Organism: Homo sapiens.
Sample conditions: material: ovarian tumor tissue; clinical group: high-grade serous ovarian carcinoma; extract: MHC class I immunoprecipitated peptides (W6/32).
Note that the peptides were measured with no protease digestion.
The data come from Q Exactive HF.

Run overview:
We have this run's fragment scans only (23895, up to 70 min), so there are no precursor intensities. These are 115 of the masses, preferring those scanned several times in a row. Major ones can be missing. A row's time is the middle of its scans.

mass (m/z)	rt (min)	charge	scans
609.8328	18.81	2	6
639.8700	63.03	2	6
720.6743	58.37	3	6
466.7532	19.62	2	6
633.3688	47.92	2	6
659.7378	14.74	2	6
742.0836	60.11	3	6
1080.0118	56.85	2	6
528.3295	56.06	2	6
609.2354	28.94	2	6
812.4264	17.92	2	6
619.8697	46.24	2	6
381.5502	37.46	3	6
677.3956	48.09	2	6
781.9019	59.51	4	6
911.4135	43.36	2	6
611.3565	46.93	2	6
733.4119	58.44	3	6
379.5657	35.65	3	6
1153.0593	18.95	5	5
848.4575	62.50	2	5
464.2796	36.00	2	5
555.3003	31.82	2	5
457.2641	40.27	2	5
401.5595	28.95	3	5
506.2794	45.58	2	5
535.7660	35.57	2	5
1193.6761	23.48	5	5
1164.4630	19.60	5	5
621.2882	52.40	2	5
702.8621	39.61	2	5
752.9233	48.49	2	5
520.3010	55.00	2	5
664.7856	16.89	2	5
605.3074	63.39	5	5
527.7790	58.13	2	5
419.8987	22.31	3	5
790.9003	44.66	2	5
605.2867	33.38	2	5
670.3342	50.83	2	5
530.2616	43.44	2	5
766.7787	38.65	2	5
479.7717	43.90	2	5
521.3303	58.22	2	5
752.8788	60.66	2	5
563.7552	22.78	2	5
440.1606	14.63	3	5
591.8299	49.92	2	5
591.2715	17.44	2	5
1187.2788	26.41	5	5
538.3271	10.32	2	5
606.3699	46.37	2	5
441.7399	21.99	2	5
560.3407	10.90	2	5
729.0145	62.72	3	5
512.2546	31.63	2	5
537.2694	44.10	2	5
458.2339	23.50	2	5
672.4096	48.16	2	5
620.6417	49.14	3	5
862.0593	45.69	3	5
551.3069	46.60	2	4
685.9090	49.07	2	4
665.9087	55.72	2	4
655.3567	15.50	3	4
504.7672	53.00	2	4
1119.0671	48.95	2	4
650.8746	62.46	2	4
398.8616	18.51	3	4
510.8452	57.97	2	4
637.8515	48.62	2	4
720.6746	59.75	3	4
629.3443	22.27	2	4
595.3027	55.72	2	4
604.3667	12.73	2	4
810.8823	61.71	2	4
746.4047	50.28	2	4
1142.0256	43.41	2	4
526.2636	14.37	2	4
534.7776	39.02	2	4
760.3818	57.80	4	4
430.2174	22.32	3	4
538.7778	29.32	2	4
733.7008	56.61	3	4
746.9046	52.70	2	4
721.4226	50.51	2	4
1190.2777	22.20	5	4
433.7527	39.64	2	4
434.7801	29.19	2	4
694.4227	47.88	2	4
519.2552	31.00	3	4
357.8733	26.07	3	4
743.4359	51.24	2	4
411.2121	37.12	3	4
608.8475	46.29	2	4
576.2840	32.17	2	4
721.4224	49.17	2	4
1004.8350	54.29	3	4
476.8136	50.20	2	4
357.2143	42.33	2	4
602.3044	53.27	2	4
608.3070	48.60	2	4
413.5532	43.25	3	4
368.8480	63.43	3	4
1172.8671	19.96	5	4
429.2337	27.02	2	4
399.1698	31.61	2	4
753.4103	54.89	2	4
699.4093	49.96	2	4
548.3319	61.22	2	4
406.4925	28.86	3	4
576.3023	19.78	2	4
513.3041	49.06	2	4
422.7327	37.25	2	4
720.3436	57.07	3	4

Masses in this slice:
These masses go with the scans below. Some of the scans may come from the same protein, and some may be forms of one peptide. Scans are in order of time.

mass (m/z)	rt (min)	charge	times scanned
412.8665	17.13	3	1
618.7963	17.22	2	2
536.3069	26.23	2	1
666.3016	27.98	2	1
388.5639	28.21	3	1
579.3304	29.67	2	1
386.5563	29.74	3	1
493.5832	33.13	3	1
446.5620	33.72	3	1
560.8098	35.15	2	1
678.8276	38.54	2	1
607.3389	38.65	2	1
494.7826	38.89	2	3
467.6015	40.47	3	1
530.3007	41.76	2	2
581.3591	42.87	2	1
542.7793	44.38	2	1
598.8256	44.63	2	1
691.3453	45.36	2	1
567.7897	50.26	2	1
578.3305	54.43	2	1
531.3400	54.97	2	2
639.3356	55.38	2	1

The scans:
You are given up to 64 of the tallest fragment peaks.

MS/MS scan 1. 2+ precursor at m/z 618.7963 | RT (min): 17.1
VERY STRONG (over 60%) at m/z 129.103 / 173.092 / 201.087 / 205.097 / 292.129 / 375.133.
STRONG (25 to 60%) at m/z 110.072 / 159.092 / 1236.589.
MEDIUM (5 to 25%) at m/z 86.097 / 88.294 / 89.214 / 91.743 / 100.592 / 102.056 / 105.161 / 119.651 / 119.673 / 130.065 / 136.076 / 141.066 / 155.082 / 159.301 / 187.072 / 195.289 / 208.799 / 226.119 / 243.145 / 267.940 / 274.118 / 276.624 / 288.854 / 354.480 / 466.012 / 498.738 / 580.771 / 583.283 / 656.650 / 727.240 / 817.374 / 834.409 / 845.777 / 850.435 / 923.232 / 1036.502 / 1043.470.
What each peak is: 102.06 (E immonium), 159.09 (W immonium), 173.09 (a2), 187.07 (internal-EG), 201.09 (b2), 205.10 (y1), 243.15 (internal-NK), 274.12 (y2-H2O), 292.13 (y2), 583.28 (y10(2+)), 817.37 (b8), 850.44 (y7), 1036.50 (y9), 1236.59 (prec)
Putative peptide: AEGENKTSKSW
Assignment confidence: 0.99
Protein: Lysine-specific demethylase 4C (KDM4C, Q9H3R0)

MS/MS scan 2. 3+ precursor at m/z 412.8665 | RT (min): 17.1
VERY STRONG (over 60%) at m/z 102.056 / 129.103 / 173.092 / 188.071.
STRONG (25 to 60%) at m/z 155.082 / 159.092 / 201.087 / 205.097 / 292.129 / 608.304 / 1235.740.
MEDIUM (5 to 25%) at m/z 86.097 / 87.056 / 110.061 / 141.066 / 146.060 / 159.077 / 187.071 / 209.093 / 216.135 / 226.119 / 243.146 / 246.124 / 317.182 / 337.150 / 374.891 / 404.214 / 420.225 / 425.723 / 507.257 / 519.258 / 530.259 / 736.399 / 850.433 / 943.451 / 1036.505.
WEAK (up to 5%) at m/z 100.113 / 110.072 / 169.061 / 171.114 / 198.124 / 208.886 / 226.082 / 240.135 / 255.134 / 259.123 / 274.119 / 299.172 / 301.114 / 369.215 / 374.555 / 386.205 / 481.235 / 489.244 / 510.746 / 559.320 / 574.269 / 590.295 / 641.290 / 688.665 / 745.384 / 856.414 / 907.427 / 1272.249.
Same neutral mass as scan 1, at another charge and at about the same time. Shared peaks include scan 1's b2, y1, y2 and y9.
What each peak is: 87.06 (N immonium), 102.06 (E immonium), 159.09 (W immonium), 173.09 (a2), 201.09 (b2), 205.10 (y1), 274.12 (y2-H2O), 292.13 (y2), 299.17 (internal-KTS-H2O), 301.11 (internal-GEN), 317.18 (internal-KTS), 404.21 (internal-TSKS), 420.23 (y3), 425.72 (y7(2+)), 489.24 (y4-H2O), 507.26 (y4), 574.27 (y10-H2O(2+)), 590.30 (y5-H2O), 608.30 (y5), 736.40 (y6), 1036.51 (y9)
Putative peptide: AEGENKTSKSW
Assignment confidence: 0.99
Protein: Lysine-specific demethylase 4C (KDM4C, Q9H3R0)

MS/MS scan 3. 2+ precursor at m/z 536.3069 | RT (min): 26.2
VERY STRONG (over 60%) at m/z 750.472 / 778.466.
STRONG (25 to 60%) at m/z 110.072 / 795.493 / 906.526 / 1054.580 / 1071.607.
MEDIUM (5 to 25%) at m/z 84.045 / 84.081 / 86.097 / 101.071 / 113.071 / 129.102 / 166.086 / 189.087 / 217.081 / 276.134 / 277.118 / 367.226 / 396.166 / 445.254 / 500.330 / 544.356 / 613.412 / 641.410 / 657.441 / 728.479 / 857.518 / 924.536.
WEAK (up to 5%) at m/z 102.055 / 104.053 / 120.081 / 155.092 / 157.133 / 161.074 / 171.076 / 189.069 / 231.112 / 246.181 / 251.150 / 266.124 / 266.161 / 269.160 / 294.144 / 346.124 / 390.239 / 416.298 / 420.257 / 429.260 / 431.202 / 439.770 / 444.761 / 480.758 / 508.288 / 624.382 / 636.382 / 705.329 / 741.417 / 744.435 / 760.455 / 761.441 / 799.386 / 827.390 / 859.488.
What each peak is: 84.05 (Q-NH3 immonium), 84.08 (K-NH3 immonium), 86.10 (L/I immonium), 101.07 (Q immonium), 110.07 (H immonium), 120.08 (F immonium), 166.09 (y1), 276.13 (y2-H2O), 277.12 (y2-NH3), 294.14 (y2), 429.26 (b4), 431.20 (y3), 444.76 (b8-H2O(2+)), 445.25 (b8-NH3(2+)), 613.41 (a6), 624.38 (b6-NH3), 641.41 (b6), 750.47 (a7), 760.46 (b7-H2O), 761.44 (b7-NH3), 778.47 (b7), 906.53 (b8), 1071.61 (prec)
Putative peptide: KSRGVLHQF
Assignment confidence: 0.99
Protein: Adenylate kinase 4, mitochondrial (AK4, P27144)

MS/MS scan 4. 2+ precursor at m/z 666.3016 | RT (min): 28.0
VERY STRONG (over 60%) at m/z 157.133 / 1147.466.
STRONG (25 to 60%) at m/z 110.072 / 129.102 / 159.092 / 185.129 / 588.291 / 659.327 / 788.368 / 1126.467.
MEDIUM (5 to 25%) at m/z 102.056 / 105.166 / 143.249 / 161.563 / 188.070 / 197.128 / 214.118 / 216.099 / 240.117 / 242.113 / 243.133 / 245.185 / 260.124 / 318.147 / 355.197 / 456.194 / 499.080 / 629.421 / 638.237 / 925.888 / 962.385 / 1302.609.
What each peak is: 102.06 (E immonium), 157.13 (a2), 185.13 (b2), 318.15 (y3), 588.29 (y6), 659.33 (y7), 788.37 (y8), 1147.47 (y11)
Putative peptide: ALDDEEAGGRPAM
Assignment confidence: 0.90
Protein: Heterogeneous nuclear ribonucleoprotein U (HNRNPU, Q00839)

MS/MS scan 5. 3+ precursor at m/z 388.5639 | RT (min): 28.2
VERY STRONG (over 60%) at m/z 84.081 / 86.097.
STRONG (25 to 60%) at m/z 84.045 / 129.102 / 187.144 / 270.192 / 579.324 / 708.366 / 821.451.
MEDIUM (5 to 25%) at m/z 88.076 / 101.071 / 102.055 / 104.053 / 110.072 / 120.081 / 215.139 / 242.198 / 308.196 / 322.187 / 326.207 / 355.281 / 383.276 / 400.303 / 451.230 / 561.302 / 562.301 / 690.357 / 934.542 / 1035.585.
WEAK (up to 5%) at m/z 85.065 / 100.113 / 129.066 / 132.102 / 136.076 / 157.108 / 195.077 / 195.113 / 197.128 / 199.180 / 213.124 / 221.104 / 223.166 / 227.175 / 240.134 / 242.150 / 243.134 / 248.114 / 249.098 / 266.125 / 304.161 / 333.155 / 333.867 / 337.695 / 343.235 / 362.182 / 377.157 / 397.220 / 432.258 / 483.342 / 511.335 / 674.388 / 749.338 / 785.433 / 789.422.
What each peak is: 84.05 (E-H2O immonium), 84.08 (K-NH3 immonium), 86.10 (L/I immonium), 102.06 (E immonium), 120.08 (F immonium), 213.12 (b2-NH3), 322.19 (y2), 326.21 (b3-NH3), 343.24 (b3), 451.23 (y3), 562.30 (y4-NH3), 579.32 (y4), 690.36 (y5-H2O), 708.37 (y5), 821.45 (y6), 934.54 (y7), 1035.59 (y8)
Putative peptide: KTLIEKERF
Assignment confidence: 0.99
Protein: Tyrosine-protein kinase JAK1 (JAK1, P23458)

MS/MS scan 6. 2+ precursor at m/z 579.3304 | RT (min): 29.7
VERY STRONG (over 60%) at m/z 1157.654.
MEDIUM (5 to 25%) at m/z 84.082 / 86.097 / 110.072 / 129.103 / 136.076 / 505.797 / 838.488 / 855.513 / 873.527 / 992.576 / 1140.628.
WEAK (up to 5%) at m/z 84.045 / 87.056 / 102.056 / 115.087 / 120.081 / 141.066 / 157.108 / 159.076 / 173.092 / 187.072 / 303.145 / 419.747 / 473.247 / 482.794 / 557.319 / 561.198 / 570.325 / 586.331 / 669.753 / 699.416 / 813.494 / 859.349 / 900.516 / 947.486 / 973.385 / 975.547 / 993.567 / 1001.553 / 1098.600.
What each peak is: 86.10 (L/I immonium), 87.06 (N immonium), 110.07 (H immonium), 120.08 (F immonium), 303.15 (y2), 419.75 (b7-NH3(2+)), 473.25 (b4), 570.33 (prec-H2O(2+)), 586.33 (b5), 699.42 (b6), 838.49 (b7-NH3), 855.51 (b7), 975.55 (b8-NH3), 992.58 (b8), 1001.55 (y8), 1157.65 (prec)
Putative peptide: RTTNLIRHF
Assignment confidence: 0.99
Protein: Zinc finger protein 460 (ZNF460, Q14592)

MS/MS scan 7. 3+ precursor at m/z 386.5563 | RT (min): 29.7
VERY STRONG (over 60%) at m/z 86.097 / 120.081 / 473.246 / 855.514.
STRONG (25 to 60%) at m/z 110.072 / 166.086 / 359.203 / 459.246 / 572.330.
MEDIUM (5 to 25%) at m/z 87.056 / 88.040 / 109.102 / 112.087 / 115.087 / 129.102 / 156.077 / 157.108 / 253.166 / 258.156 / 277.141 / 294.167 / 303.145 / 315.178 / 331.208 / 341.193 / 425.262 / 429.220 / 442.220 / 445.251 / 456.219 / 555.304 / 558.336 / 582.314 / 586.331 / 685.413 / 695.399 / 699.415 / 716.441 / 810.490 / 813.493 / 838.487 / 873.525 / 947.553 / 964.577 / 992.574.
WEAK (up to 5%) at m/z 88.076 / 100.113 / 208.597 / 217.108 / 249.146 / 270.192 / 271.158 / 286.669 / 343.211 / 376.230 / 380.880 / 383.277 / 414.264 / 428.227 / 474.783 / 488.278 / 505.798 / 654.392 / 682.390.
Same neutral mass as scan 6, in a different charge state and at about the same time. The peaks in common include that scan's b4, b5, b6, b7, b8 and y2.
What each peak is: 86.10 (L/I immonium), 87.06 (N immonium), 110.07 (H immonium), 112.09 (R-NH3 immonium), 120.08 (F immonium), 166.09 (y1), 258.16 (b2), 270.19 (internal-IR), 286.67 (y4(2+)), 294.17 (internal-RH), 303.15 (y2), 331.21 (a3), 341.19 (b3-H2O), 343.21 (y5(2+)), 359.20 (b3), 380.88 (prec-NH3(3+)), 383.28 (internal-LIR), 442.22 (y3-NH3), 445.25 (a4), 456.22 (b4-NH3), 459.25 (y3), 473.25 (b4), 488.28 (b8-NH3(2+)), 555.30 (y4-NH3), 558.34 (a5), 572.33 (y4), 586.33 (b5), 682.39 (b6-NH3), 685.41 (y5), 699.42 (b6), 838.49 (b7-NH3), 855.51 (b7), 964.58 (a8), 992.57 (b8)
Putative peptide: RTTNLIRHF
Assignment confidence: 0.99
Protein: Zinc finger protein 460 (ZNF460, Q14592)

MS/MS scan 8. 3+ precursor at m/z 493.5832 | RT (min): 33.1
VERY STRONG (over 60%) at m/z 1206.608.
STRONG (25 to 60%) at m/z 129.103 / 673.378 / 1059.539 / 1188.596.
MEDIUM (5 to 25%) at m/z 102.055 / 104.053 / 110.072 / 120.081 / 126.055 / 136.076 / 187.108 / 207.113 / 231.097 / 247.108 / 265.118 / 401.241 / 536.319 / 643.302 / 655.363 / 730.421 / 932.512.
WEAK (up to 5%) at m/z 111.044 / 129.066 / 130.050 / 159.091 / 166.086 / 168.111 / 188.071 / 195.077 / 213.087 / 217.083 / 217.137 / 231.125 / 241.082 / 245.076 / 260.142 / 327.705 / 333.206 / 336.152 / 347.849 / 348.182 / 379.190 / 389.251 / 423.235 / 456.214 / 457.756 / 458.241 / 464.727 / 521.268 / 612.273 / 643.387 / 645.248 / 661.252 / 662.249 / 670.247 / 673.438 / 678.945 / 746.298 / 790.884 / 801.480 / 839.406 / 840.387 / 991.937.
What each peak is: no assignments
Putative peptide: no peptide assigned

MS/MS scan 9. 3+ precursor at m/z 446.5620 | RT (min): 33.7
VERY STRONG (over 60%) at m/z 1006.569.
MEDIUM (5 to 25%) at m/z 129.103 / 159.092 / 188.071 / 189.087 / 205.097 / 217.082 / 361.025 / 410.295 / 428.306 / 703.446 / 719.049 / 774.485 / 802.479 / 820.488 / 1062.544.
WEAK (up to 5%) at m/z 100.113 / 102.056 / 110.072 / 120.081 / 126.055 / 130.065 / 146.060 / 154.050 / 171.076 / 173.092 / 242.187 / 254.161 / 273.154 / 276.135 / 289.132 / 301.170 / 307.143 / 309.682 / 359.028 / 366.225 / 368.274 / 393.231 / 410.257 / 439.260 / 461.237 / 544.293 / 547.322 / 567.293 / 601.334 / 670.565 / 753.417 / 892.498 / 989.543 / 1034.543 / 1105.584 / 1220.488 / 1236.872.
What each peak is: 102.06 (E immonium), 110.07 (H immonium), 159.09 (W immonium), 189.09 (a2), 205.10 (y1), 217.08 (b2), 254.16 (internal-PR), 276.14 (y2), 547.32 (internal-PRHR), 567.29 (b10(2+)), 753.42 (y6), 892.50 (y7-NH3), 989.54 (y8-NH3), 1006.57 (y8), 1034.54 (a9), 1062.54 (b9)
Putative peptide: SEDPRHRALAW
Assignment confidence: 0.99
Protein: Tetratricopeptide repeat protein 22 (TTC22, Q5TAA0)

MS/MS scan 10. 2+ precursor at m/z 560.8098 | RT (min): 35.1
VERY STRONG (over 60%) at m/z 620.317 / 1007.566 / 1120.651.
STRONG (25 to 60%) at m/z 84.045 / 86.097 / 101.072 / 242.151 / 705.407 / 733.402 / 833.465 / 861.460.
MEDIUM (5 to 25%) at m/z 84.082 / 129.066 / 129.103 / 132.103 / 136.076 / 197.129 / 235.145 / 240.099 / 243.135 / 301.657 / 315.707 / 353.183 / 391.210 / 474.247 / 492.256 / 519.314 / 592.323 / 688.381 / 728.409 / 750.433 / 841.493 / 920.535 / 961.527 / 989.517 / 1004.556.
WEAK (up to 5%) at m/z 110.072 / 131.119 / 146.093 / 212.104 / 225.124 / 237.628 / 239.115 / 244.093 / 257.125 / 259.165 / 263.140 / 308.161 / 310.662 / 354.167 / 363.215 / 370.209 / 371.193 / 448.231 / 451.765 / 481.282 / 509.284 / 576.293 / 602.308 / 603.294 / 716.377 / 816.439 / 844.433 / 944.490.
What each peak is: 84.05 (Q-NH3 immonium), 86.10 (L/I immonium), 101.07 (Q immonium), 132.10 (y1), 136.08 (Y immonium), 237.63 (b4-H2O(2+)), 242.15 (y2-H2O), 243.14 (y2-NH3), 301.66 (b5-H2O(2+)), 310.66 (b5(2+)), 363.22 (a3), 370.21 (y3-H2O), 371.19 (y3-NH3), 391.21 (b3), 474.25 (b4-H2O), 492.26 (b4), 592.32 (a5), 602.31 (b5-H2O), 603.29 (b5-NH3), 620.32 (b5), 705.41 (a6), 716.38 (b6-NH3), 733.40 (b6), 833.47 (a7), 844.43 (b7-NH3), 861.46 (b7), 961.53 (a8), 989.52 (b8)
Putative peptide: RYATQLQQI
Assignment confidence: 0.99
Protein: Keratin, type I cytoskeletal 15 (KRT15, P19012) (or a close relative), a common contaminant

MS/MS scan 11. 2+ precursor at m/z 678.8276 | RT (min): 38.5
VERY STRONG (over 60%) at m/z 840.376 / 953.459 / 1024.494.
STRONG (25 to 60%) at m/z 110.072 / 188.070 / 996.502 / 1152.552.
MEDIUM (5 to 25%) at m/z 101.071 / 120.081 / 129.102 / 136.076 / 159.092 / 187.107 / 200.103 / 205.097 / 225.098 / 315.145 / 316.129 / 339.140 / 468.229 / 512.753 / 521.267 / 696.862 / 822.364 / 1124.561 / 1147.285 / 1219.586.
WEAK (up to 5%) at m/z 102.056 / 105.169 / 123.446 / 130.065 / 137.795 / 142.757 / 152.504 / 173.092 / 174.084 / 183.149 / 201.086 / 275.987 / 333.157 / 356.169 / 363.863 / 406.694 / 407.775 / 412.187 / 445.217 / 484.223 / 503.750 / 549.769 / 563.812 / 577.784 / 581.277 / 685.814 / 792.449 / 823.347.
What each peak is: 101.07 (Q immonium), 102.06 (E immonium), 110.07 (H immonium), 159.09 (W immonium), 173.09 (internal-AE-CO), 200.10 (internal-QA), 201.09 (internal-AE), 205.10 (y1), 225.10 (b2), 315.15 (y2-H2O), 316.13 (y2-NH3), 333.16 (y2), 356.17 (b6(2+)), 468.23 (b8-H2O(2+)), 503.75 (b9-H2O(2+)), 512.75 (b9(2+)), 822.36 (b7-H2O), 823.35 (b7-NH3), 840.38 (b7), 953.46 (b8), 996.50 (a9), 1024.49 (b9), 1124.56 (a10), 1152.55 (b10), 1219.59 (y10)
Putative peptide: HSMRQAELAQW
Assignment confidence: 0.99
Protein: Cytochrome c oxidase assembly factor 3 homolog, mitochondrial (COA3, Q9Y2R0)

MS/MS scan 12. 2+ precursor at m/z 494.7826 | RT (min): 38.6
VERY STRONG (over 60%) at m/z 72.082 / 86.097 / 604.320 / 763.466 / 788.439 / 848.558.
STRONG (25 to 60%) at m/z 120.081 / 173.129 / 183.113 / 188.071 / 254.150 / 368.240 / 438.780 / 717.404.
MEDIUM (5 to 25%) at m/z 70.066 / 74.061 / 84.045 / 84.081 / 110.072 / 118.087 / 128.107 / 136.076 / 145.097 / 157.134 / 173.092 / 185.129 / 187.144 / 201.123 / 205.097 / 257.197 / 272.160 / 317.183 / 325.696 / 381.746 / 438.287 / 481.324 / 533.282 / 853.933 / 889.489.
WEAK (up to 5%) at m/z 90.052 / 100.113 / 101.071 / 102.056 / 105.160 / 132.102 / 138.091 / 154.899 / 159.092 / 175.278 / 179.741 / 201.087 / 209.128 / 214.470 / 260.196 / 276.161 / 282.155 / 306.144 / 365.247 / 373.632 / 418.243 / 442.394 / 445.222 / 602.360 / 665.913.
What each peak is: 72.08 (V immonium), 74.06 (T immonium), 86.10 (L/I immonium), 145.10 (internal-TA-CO), 157.13 (internal-AL-CO), 159.09 (W immonium), 173.09 (internal-TA), 173.13 (a2), 183.11 (b2-H2O), 185.13 (internal-AL), 201.12 (b2), 205.10 (y1), 254.15 (b3-H2O), 272.16 (b3), 306.14 (y2), 445.22 (y3-NH3), 533.28 (y4), 604.32 (y5), 717.40 (y6), 788.44 (y7), 889.49 (y8)
Putative peptide: VTALAARTW
Assignment confidence: 0.99
Protein: ATPase inhibitor, mitochondrial (ATP5IF1, Q9UII2)

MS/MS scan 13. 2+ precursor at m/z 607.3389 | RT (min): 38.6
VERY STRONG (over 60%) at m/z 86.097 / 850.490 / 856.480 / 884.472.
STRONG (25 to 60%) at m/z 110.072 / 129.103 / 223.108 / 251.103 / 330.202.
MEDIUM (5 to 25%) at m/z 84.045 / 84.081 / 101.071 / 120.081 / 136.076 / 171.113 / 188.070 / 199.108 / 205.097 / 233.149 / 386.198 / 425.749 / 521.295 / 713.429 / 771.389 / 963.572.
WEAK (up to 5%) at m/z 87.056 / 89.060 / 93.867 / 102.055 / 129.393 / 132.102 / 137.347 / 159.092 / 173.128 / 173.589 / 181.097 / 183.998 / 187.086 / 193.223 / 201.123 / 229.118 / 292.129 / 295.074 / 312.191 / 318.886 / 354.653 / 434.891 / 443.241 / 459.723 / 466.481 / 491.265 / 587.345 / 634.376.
What each peak is: 86.10 (L/I immonium), 87.06 (N immonium), 110.07 (H immonium), 132.10 (y1), 136.08 (Y immonium), 171.11 (internal-PT-CO), 181.10 (internal-PT-H2O), 199.11 (internal-PT), 223.11 (a2), 233.15 (y2), 251.10 (b2), 312.19 (y3-H2O), 330.20 (y3), 386.20 (b6(2+)), 425.75 (y7(2+)), 491.27 (b8(2+)), 521.30 (internal-IHRN), 713.43 (y6), 771.39 (b6), 850.49 (y7), 856.48 (a7), 884.47 (b7), 963.57 (y8)
Putative peptide: SYIHRNLPTL
Assignment confidence: 0.99
Protein: Prominin-1 (PROM1, O43490)

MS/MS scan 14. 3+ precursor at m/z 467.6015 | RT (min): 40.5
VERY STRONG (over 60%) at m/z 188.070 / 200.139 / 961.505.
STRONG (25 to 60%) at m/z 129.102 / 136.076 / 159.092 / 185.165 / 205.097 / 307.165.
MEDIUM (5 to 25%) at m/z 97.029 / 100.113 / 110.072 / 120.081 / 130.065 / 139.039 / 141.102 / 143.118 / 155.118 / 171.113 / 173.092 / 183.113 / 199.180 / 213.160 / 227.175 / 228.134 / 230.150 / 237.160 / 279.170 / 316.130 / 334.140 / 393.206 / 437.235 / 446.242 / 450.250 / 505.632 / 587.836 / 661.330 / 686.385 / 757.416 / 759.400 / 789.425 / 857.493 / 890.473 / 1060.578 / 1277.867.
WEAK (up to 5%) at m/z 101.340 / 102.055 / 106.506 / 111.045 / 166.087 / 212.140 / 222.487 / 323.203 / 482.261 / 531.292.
What each peak is: 102.06 (E immonium), 159.09 (W immonium), 200.14 (a2), 205.10 (y1), 228.13 (b2), 316.13 (y2-H2O), 334.14 (y2), 661.33 (y5), 789.43 (y6), 890.47 (y7), 961.51 (y8), 1060.58 (y9)
Putative peptide: NLLVATKKAQEW
Assignment confidence: 0.99
Protein: Tyrosine-protein kinase JAK1 (JAK1, P23458)

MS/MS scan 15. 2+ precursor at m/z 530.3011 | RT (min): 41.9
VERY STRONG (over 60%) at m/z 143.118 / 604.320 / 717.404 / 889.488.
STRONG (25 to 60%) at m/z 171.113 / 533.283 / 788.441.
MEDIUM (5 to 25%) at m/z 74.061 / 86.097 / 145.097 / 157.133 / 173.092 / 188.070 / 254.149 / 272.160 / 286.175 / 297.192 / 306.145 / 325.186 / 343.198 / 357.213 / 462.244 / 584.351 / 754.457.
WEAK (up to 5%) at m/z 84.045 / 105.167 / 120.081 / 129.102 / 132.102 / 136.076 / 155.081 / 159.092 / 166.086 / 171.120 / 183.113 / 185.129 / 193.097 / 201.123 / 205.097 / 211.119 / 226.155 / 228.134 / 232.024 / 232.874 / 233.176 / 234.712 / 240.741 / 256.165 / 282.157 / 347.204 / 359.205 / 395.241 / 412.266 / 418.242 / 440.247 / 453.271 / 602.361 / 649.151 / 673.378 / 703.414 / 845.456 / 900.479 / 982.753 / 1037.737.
Compared with scan 12, this peptide measures about 71.04 Da heavier. The peaks in common include scan 12's y1, y2, y4, y5, y6, y7 and y8. Moved by the same mass: scan 12's b2 to 272.16 (b3 here), b3 to 343.20 (b4 here).
What each peak is: 74.06 (T immonium), 86.10 (L/I immonium), 143.12 (a2), 145.10 (internal-TA-CO), 155.08 (internal-TA-H2O), 157.13 (internal-AL-CO), 159.09 (W immonium), 171.11 (b2), 173.09 (internal-TA), 183.11 (internal-VT-H2O), 185.13 (internal-AL), 201.12 (internal-VT), 205.10 (y1), 254.15 (b3-H2O), 256.17 (internal-ALA), 272.16 (b3), 286.18 (internal-TAL), 306.15 (y2), 325.19 (b4-H2O), 343.20 (b4), 357.21 (internal-TALA), 359.21 (y6(2+)), 412.27 (internal-LAAR), 462.24 (y3), 533.28 (y4), 604.32 (y5), 717.40 (y6), 754.46 (b8), 788.44 (y7), 889.49 (y8)
Putative peptide: AVTALAARTW
Assignment confidence: 0.99
Protein: ATPase inhibitor, mitochondrial (ATP5IF1, Q9UII2)

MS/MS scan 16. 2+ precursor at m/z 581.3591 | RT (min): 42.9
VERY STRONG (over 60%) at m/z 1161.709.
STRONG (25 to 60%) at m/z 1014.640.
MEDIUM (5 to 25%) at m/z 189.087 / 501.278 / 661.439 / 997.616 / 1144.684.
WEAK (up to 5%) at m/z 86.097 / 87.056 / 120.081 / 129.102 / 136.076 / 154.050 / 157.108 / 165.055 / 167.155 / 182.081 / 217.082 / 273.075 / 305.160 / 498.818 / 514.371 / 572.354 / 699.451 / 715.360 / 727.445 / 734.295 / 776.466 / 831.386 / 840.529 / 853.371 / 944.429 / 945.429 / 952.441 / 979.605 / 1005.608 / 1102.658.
What each peak is: 86.10 (L/I immonium), 120.08 (F immonium), 305.16 (y2-NH3), 498.82 (b8(2+)), 501.28 (b4), 572.35 (prec-H2O(2+)), 661.44 (y5), 699.45 (a6), 727.45 (b6), 776.47 (y6), 840.53 (b7), 979.61 (b8-NH3), 1005.61 (y8), 1161.71 (prec)
Putative peptide: RTKDILIRF
Assignment confidence: 0.90
Protein: Heparan-alpha-glucosaminide N-acetyltransferase (HGSNAT, Q68CP4)

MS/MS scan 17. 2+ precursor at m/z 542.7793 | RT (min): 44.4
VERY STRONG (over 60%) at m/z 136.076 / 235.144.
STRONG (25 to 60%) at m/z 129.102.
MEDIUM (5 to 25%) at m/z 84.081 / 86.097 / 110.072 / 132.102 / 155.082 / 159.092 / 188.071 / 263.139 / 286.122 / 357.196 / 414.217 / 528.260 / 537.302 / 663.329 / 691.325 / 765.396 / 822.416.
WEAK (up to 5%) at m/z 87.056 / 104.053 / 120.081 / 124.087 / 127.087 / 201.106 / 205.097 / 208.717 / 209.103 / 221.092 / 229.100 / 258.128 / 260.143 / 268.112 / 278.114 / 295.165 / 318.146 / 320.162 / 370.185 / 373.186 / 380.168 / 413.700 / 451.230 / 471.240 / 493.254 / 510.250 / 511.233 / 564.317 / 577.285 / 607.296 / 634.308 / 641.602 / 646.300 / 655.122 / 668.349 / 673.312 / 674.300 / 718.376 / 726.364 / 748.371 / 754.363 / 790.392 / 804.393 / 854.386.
What each peak is: 84.08 (K-NH3 immonium), 86.10 (L/I immonium), 87.06 (N immonium), 104.05 (M immonium), 127.09 (internal-GP-CO), 132.10 (y1), 136.08 (Y immonium), 155.08 (internal-GP), 201.11 (internal-PM-CO), 221.09 (internal-YG), 229.10 (internal-PM), 235.14 (a2), 260.14 (internal-MK), 263.14 (b2), 278.11 (internal-NY), 286.12 (internal-GPM), 295.17 (y2), 318.15 (internal-YGP), 320.16 (b3), 357.20 (internal-PMK), 414.22 (internal-GPMK), 471.24 (internal-PMKN), 537.30 (y4), 668.35 (y5), 748.37 (y6-NH3), 765.40 (y6), 790.39 (b7), 822.42 (y7)
Putative peptide: VYGPMKNYL
Assignment confidence: 0.99
Protein: Aminopeptidase N (ANPEP, P15144)

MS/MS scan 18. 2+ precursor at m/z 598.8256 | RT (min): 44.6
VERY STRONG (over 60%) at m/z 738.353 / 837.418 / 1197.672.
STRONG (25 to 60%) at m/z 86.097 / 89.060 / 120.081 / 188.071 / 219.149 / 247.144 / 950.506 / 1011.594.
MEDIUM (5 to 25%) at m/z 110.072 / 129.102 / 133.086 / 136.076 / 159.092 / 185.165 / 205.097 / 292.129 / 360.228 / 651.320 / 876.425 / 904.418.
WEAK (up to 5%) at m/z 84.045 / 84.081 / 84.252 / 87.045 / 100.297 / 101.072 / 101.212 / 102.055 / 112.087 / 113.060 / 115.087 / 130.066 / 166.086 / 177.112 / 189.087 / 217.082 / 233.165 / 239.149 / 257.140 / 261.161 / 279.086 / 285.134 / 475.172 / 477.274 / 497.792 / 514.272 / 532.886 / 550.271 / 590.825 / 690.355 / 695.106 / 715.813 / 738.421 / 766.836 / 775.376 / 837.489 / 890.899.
What each peak is: 86.10 (L/I immonium), 112.09 (R-NH3 immonium), 120.08 (F immonium), 166.09 (y1), 189.09 (internal-ST), 219.15 (a2), 233.17 (internal-FI-CO), 247.14 (b2), 261.16 (internal-FI), 360.23 (b3), 550.27 (y5), 651.32 (y6), 738.35 (y7), 837.42 (y8), 950.51 (y9)
Putative peptide: VFIVSTGRGNF
Assignment confidence: 0.98
Protein: von Willebrand factor A domain-containing protein 1 (VWA1, Q6PCB0)

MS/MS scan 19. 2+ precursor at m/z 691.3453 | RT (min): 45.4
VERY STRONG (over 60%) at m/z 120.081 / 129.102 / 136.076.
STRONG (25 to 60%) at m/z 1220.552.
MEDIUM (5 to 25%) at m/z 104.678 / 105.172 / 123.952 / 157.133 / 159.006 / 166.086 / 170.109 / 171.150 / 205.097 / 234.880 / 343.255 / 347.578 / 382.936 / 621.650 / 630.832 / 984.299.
What each peak is: no assignments
Putative peptide: unidentified

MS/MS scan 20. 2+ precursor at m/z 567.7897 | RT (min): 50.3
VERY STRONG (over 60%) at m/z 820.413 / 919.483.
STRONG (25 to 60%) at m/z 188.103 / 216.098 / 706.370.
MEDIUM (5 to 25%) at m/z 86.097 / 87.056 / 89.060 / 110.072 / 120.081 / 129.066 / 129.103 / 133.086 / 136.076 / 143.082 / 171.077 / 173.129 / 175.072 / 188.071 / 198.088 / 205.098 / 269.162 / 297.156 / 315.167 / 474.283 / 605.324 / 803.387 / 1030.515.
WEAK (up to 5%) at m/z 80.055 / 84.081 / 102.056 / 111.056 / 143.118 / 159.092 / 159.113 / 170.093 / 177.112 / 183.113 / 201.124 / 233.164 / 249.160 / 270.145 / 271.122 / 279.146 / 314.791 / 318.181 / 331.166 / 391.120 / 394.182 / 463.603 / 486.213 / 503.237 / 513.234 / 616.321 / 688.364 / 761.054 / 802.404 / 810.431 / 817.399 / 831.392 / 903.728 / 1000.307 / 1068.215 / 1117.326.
What each peak is: 86.10 (L/I immonium), 87.06 (a1), 159.09 (W immonium), 173.13 (internal-TV-CO), 183.11 (internal-TV-H2O), 188.10 (a2), 198.09 (b2-H2O), 201.12 (internal-TV), 205.10 (y1), 216.10 (b2), 297.16 (b3-H2O), 315.17 (b3), 318.18 (y2), 474.28 (y3), 503.24 (internal-NTMR), 513.23 (b5-NH3), 605.32 (y4), 688.36 (y5-H2O), 706.37 (y5), 802.40 (y6-H2O), 803.39 (y6-NH3), 817.40 (b7), 820.41 (y6), 919.48 (y7)
Putative peptide: NTVNTMRLW
Assignment confidence: 0.99
Protein: Glycogen phosphorylase, brain form (PYGB, P11216) (or a close relative)

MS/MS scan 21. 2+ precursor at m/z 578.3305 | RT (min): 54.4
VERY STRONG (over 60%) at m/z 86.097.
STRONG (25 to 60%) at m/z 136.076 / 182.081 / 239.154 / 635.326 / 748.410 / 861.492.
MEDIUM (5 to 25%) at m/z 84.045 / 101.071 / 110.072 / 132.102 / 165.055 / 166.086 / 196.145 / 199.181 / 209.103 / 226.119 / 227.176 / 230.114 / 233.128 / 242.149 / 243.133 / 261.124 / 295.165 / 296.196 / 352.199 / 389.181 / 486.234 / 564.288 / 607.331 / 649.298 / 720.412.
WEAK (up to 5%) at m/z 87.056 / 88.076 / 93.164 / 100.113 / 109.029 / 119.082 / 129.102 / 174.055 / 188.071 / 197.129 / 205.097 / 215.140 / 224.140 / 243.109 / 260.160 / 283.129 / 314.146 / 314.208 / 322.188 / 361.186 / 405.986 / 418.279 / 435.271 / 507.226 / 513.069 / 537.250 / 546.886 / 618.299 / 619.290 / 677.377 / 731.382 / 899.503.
What each peak is: 86.10 (L/I immonium), 87.06 (N immonium), 101.07 (a2), 110.07 (H immonium), 136.08 (Y immonium), 182.08 (y1), 199.18 (internal-IL-CO), 209.10 (internal-HA), 227.18 (internal-IL), 243.11 (b3), 295.17 (y2), 314.15 (b4), 322.19 (internal-AIH), 435.27 (internal-IHAI), 564.29 (b6), 607.33 (a7), 618.30 (b7-NH3), 635.33 (b7), 720.41 (a8), 731.38 (b8-NH3), 748.41 (b8), 861.49 (b9)
Putative peptide: AGNAIHAILLY
Assignment confidence: 0.98
Protein: Carnitine O-palmitoyltransferase 1, liver isoform (CPT1A, P50416)

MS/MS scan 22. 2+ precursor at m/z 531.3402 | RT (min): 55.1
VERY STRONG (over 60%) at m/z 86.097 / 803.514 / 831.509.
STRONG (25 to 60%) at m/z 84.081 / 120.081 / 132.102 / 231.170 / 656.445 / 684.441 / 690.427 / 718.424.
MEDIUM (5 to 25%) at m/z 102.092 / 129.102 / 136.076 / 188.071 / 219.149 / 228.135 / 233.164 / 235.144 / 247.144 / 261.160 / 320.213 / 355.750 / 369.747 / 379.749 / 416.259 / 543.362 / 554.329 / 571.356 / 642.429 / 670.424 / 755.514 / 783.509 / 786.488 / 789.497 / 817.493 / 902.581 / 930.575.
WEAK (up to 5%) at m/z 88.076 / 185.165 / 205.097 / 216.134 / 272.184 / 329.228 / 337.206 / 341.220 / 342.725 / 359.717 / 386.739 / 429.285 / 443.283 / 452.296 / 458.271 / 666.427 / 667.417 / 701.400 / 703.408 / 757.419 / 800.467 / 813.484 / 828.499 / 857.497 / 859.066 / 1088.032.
What each peak is: 84.08 (K-NH3 immonium), 86.10 (L/I immonium), 120.08 (F immonium), 132.10 (y1), 216.13 (b2), 219.15 (internal-FV-CO), 228.14 (internal-NI), 231.17 (y2), 233.16 (internal-LF-CO), 247.14 (internal-FV), 261.16 (internal-LF), 341.22 (internal-NIL), 342.73 (b6(2+)), 416.26 (b7(2+)), 458.27 (b4), 543.36 (a5), 554.33 (b5-NH3), 571.36 (b5), 656.45 (a6), 666.43 (b6-H2O), 667.42 (b6-NH3), 684.44 (b6), 803.51 (a7), 831.51 (b7), 902.58 (a8), 930.58 (b8)
Putative peptide: KSKNILFVI
Assignment confidence: 0.99
Protein: Nascent polypeptide-associated complex subunit alpha (NACA, Q13765) (or a close relative)

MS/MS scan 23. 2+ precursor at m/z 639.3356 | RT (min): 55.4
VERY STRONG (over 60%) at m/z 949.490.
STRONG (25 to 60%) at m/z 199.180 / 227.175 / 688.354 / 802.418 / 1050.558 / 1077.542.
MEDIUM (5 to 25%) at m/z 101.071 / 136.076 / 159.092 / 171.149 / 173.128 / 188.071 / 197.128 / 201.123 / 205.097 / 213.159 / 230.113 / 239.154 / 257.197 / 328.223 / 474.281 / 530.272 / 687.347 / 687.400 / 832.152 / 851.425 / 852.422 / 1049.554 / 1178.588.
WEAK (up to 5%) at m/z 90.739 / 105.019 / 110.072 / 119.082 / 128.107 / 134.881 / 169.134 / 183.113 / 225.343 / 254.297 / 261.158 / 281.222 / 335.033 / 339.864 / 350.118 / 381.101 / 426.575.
What each peak is: 101.07 (Q immonium), 159.09 (W immonium), 173.13 (a2), 183.11 (b2-H2O), 201.12 (b2), 205.10 (y1), 474.28 (y3), 530.27 (y8-H2O(2+)), 687.40 (y5), 802.42 (y6), 949.49 (y7), 1077.54 (y8), 1178.59 (y9)
Putative peptide: VTQFDNVRLW
Assignment confidence: 0.99
Protein: SWI/SNF complex subunit SMARCC2 (SMARCC2, Q8TAQ2)

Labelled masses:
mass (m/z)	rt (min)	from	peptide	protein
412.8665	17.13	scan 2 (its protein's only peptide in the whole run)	AEGENKTSKSW	KDM4C (rests on one peptide)
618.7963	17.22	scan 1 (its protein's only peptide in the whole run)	AEGENKTSKSW	KDM4C (rests on one peptide)
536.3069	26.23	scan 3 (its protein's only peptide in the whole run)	KSRGVLHQF	AK4 (rests on one peptide)
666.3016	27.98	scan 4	ALDDEEAGGRPAM	HNRNPU
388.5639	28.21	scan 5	KTLIEKERF	JAK1
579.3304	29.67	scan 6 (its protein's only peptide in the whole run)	RTTNLIRHF	ZNF460 (rests on one peptide)
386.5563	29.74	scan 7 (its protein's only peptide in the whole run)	RTTNLIRHF	ZNF460 (rests on one peptide)
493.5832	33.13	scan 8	unlabelled	-
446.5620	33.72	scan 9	SEDPRHRALAW	TTC22
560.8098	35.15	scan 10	RYATQLQQI	KRT15 (or a close relative), a contaminant
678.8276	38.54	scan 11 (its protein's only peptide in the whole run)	HSMRQAELAQW	COA3 (rests on one peptide)
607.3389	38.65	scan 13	SYIHRNLPTL	PROM1
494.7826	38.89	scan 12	VTALAARTW	ATP5IF1
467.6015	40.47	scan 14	NLLVATKKAQEW	JAK1
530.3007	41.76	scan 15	AVTALAARTW	ATP5IF1
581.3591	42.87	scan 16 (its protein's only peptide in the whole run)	RTKDILIRF	HGSNAT (rests on one peptide)
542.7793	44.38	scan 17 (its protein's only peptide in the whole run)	VYGPMKNYL	ANPEP (rests on one peptide)
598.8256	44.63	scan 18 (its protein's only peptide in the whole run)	VFIVSTGRGNF	VWA1 (rests on one peptide)
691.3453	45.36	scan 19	unlabelled	-
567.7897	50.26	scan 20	NTVNTMRLW	PYGB (or a close relative)
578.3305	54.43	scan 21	AGNAIHAILLY	CPT1A
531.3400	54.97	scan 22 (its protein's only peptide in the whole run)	KSKNILFVI	NACA (or a close relative) (rests on one peptide)
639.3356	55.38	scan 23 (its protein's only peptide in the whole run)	VTQFDNVRLW	SMARCC2 (rests on one peptide)

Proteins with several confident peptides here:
- Scans 5 and 14: 2 peptides of Tyrosine-protein kinase JAK1 (JAK1, P23458). These scans cover residues 553-564 and 797-805 of its 1154 residues.
- Scans 12 and 15: 2 peptides of ATPase inhibitor, mitochondrial (ATP5IF1, Q9UII2). These scans cover residues 2-11 of its 106 residues.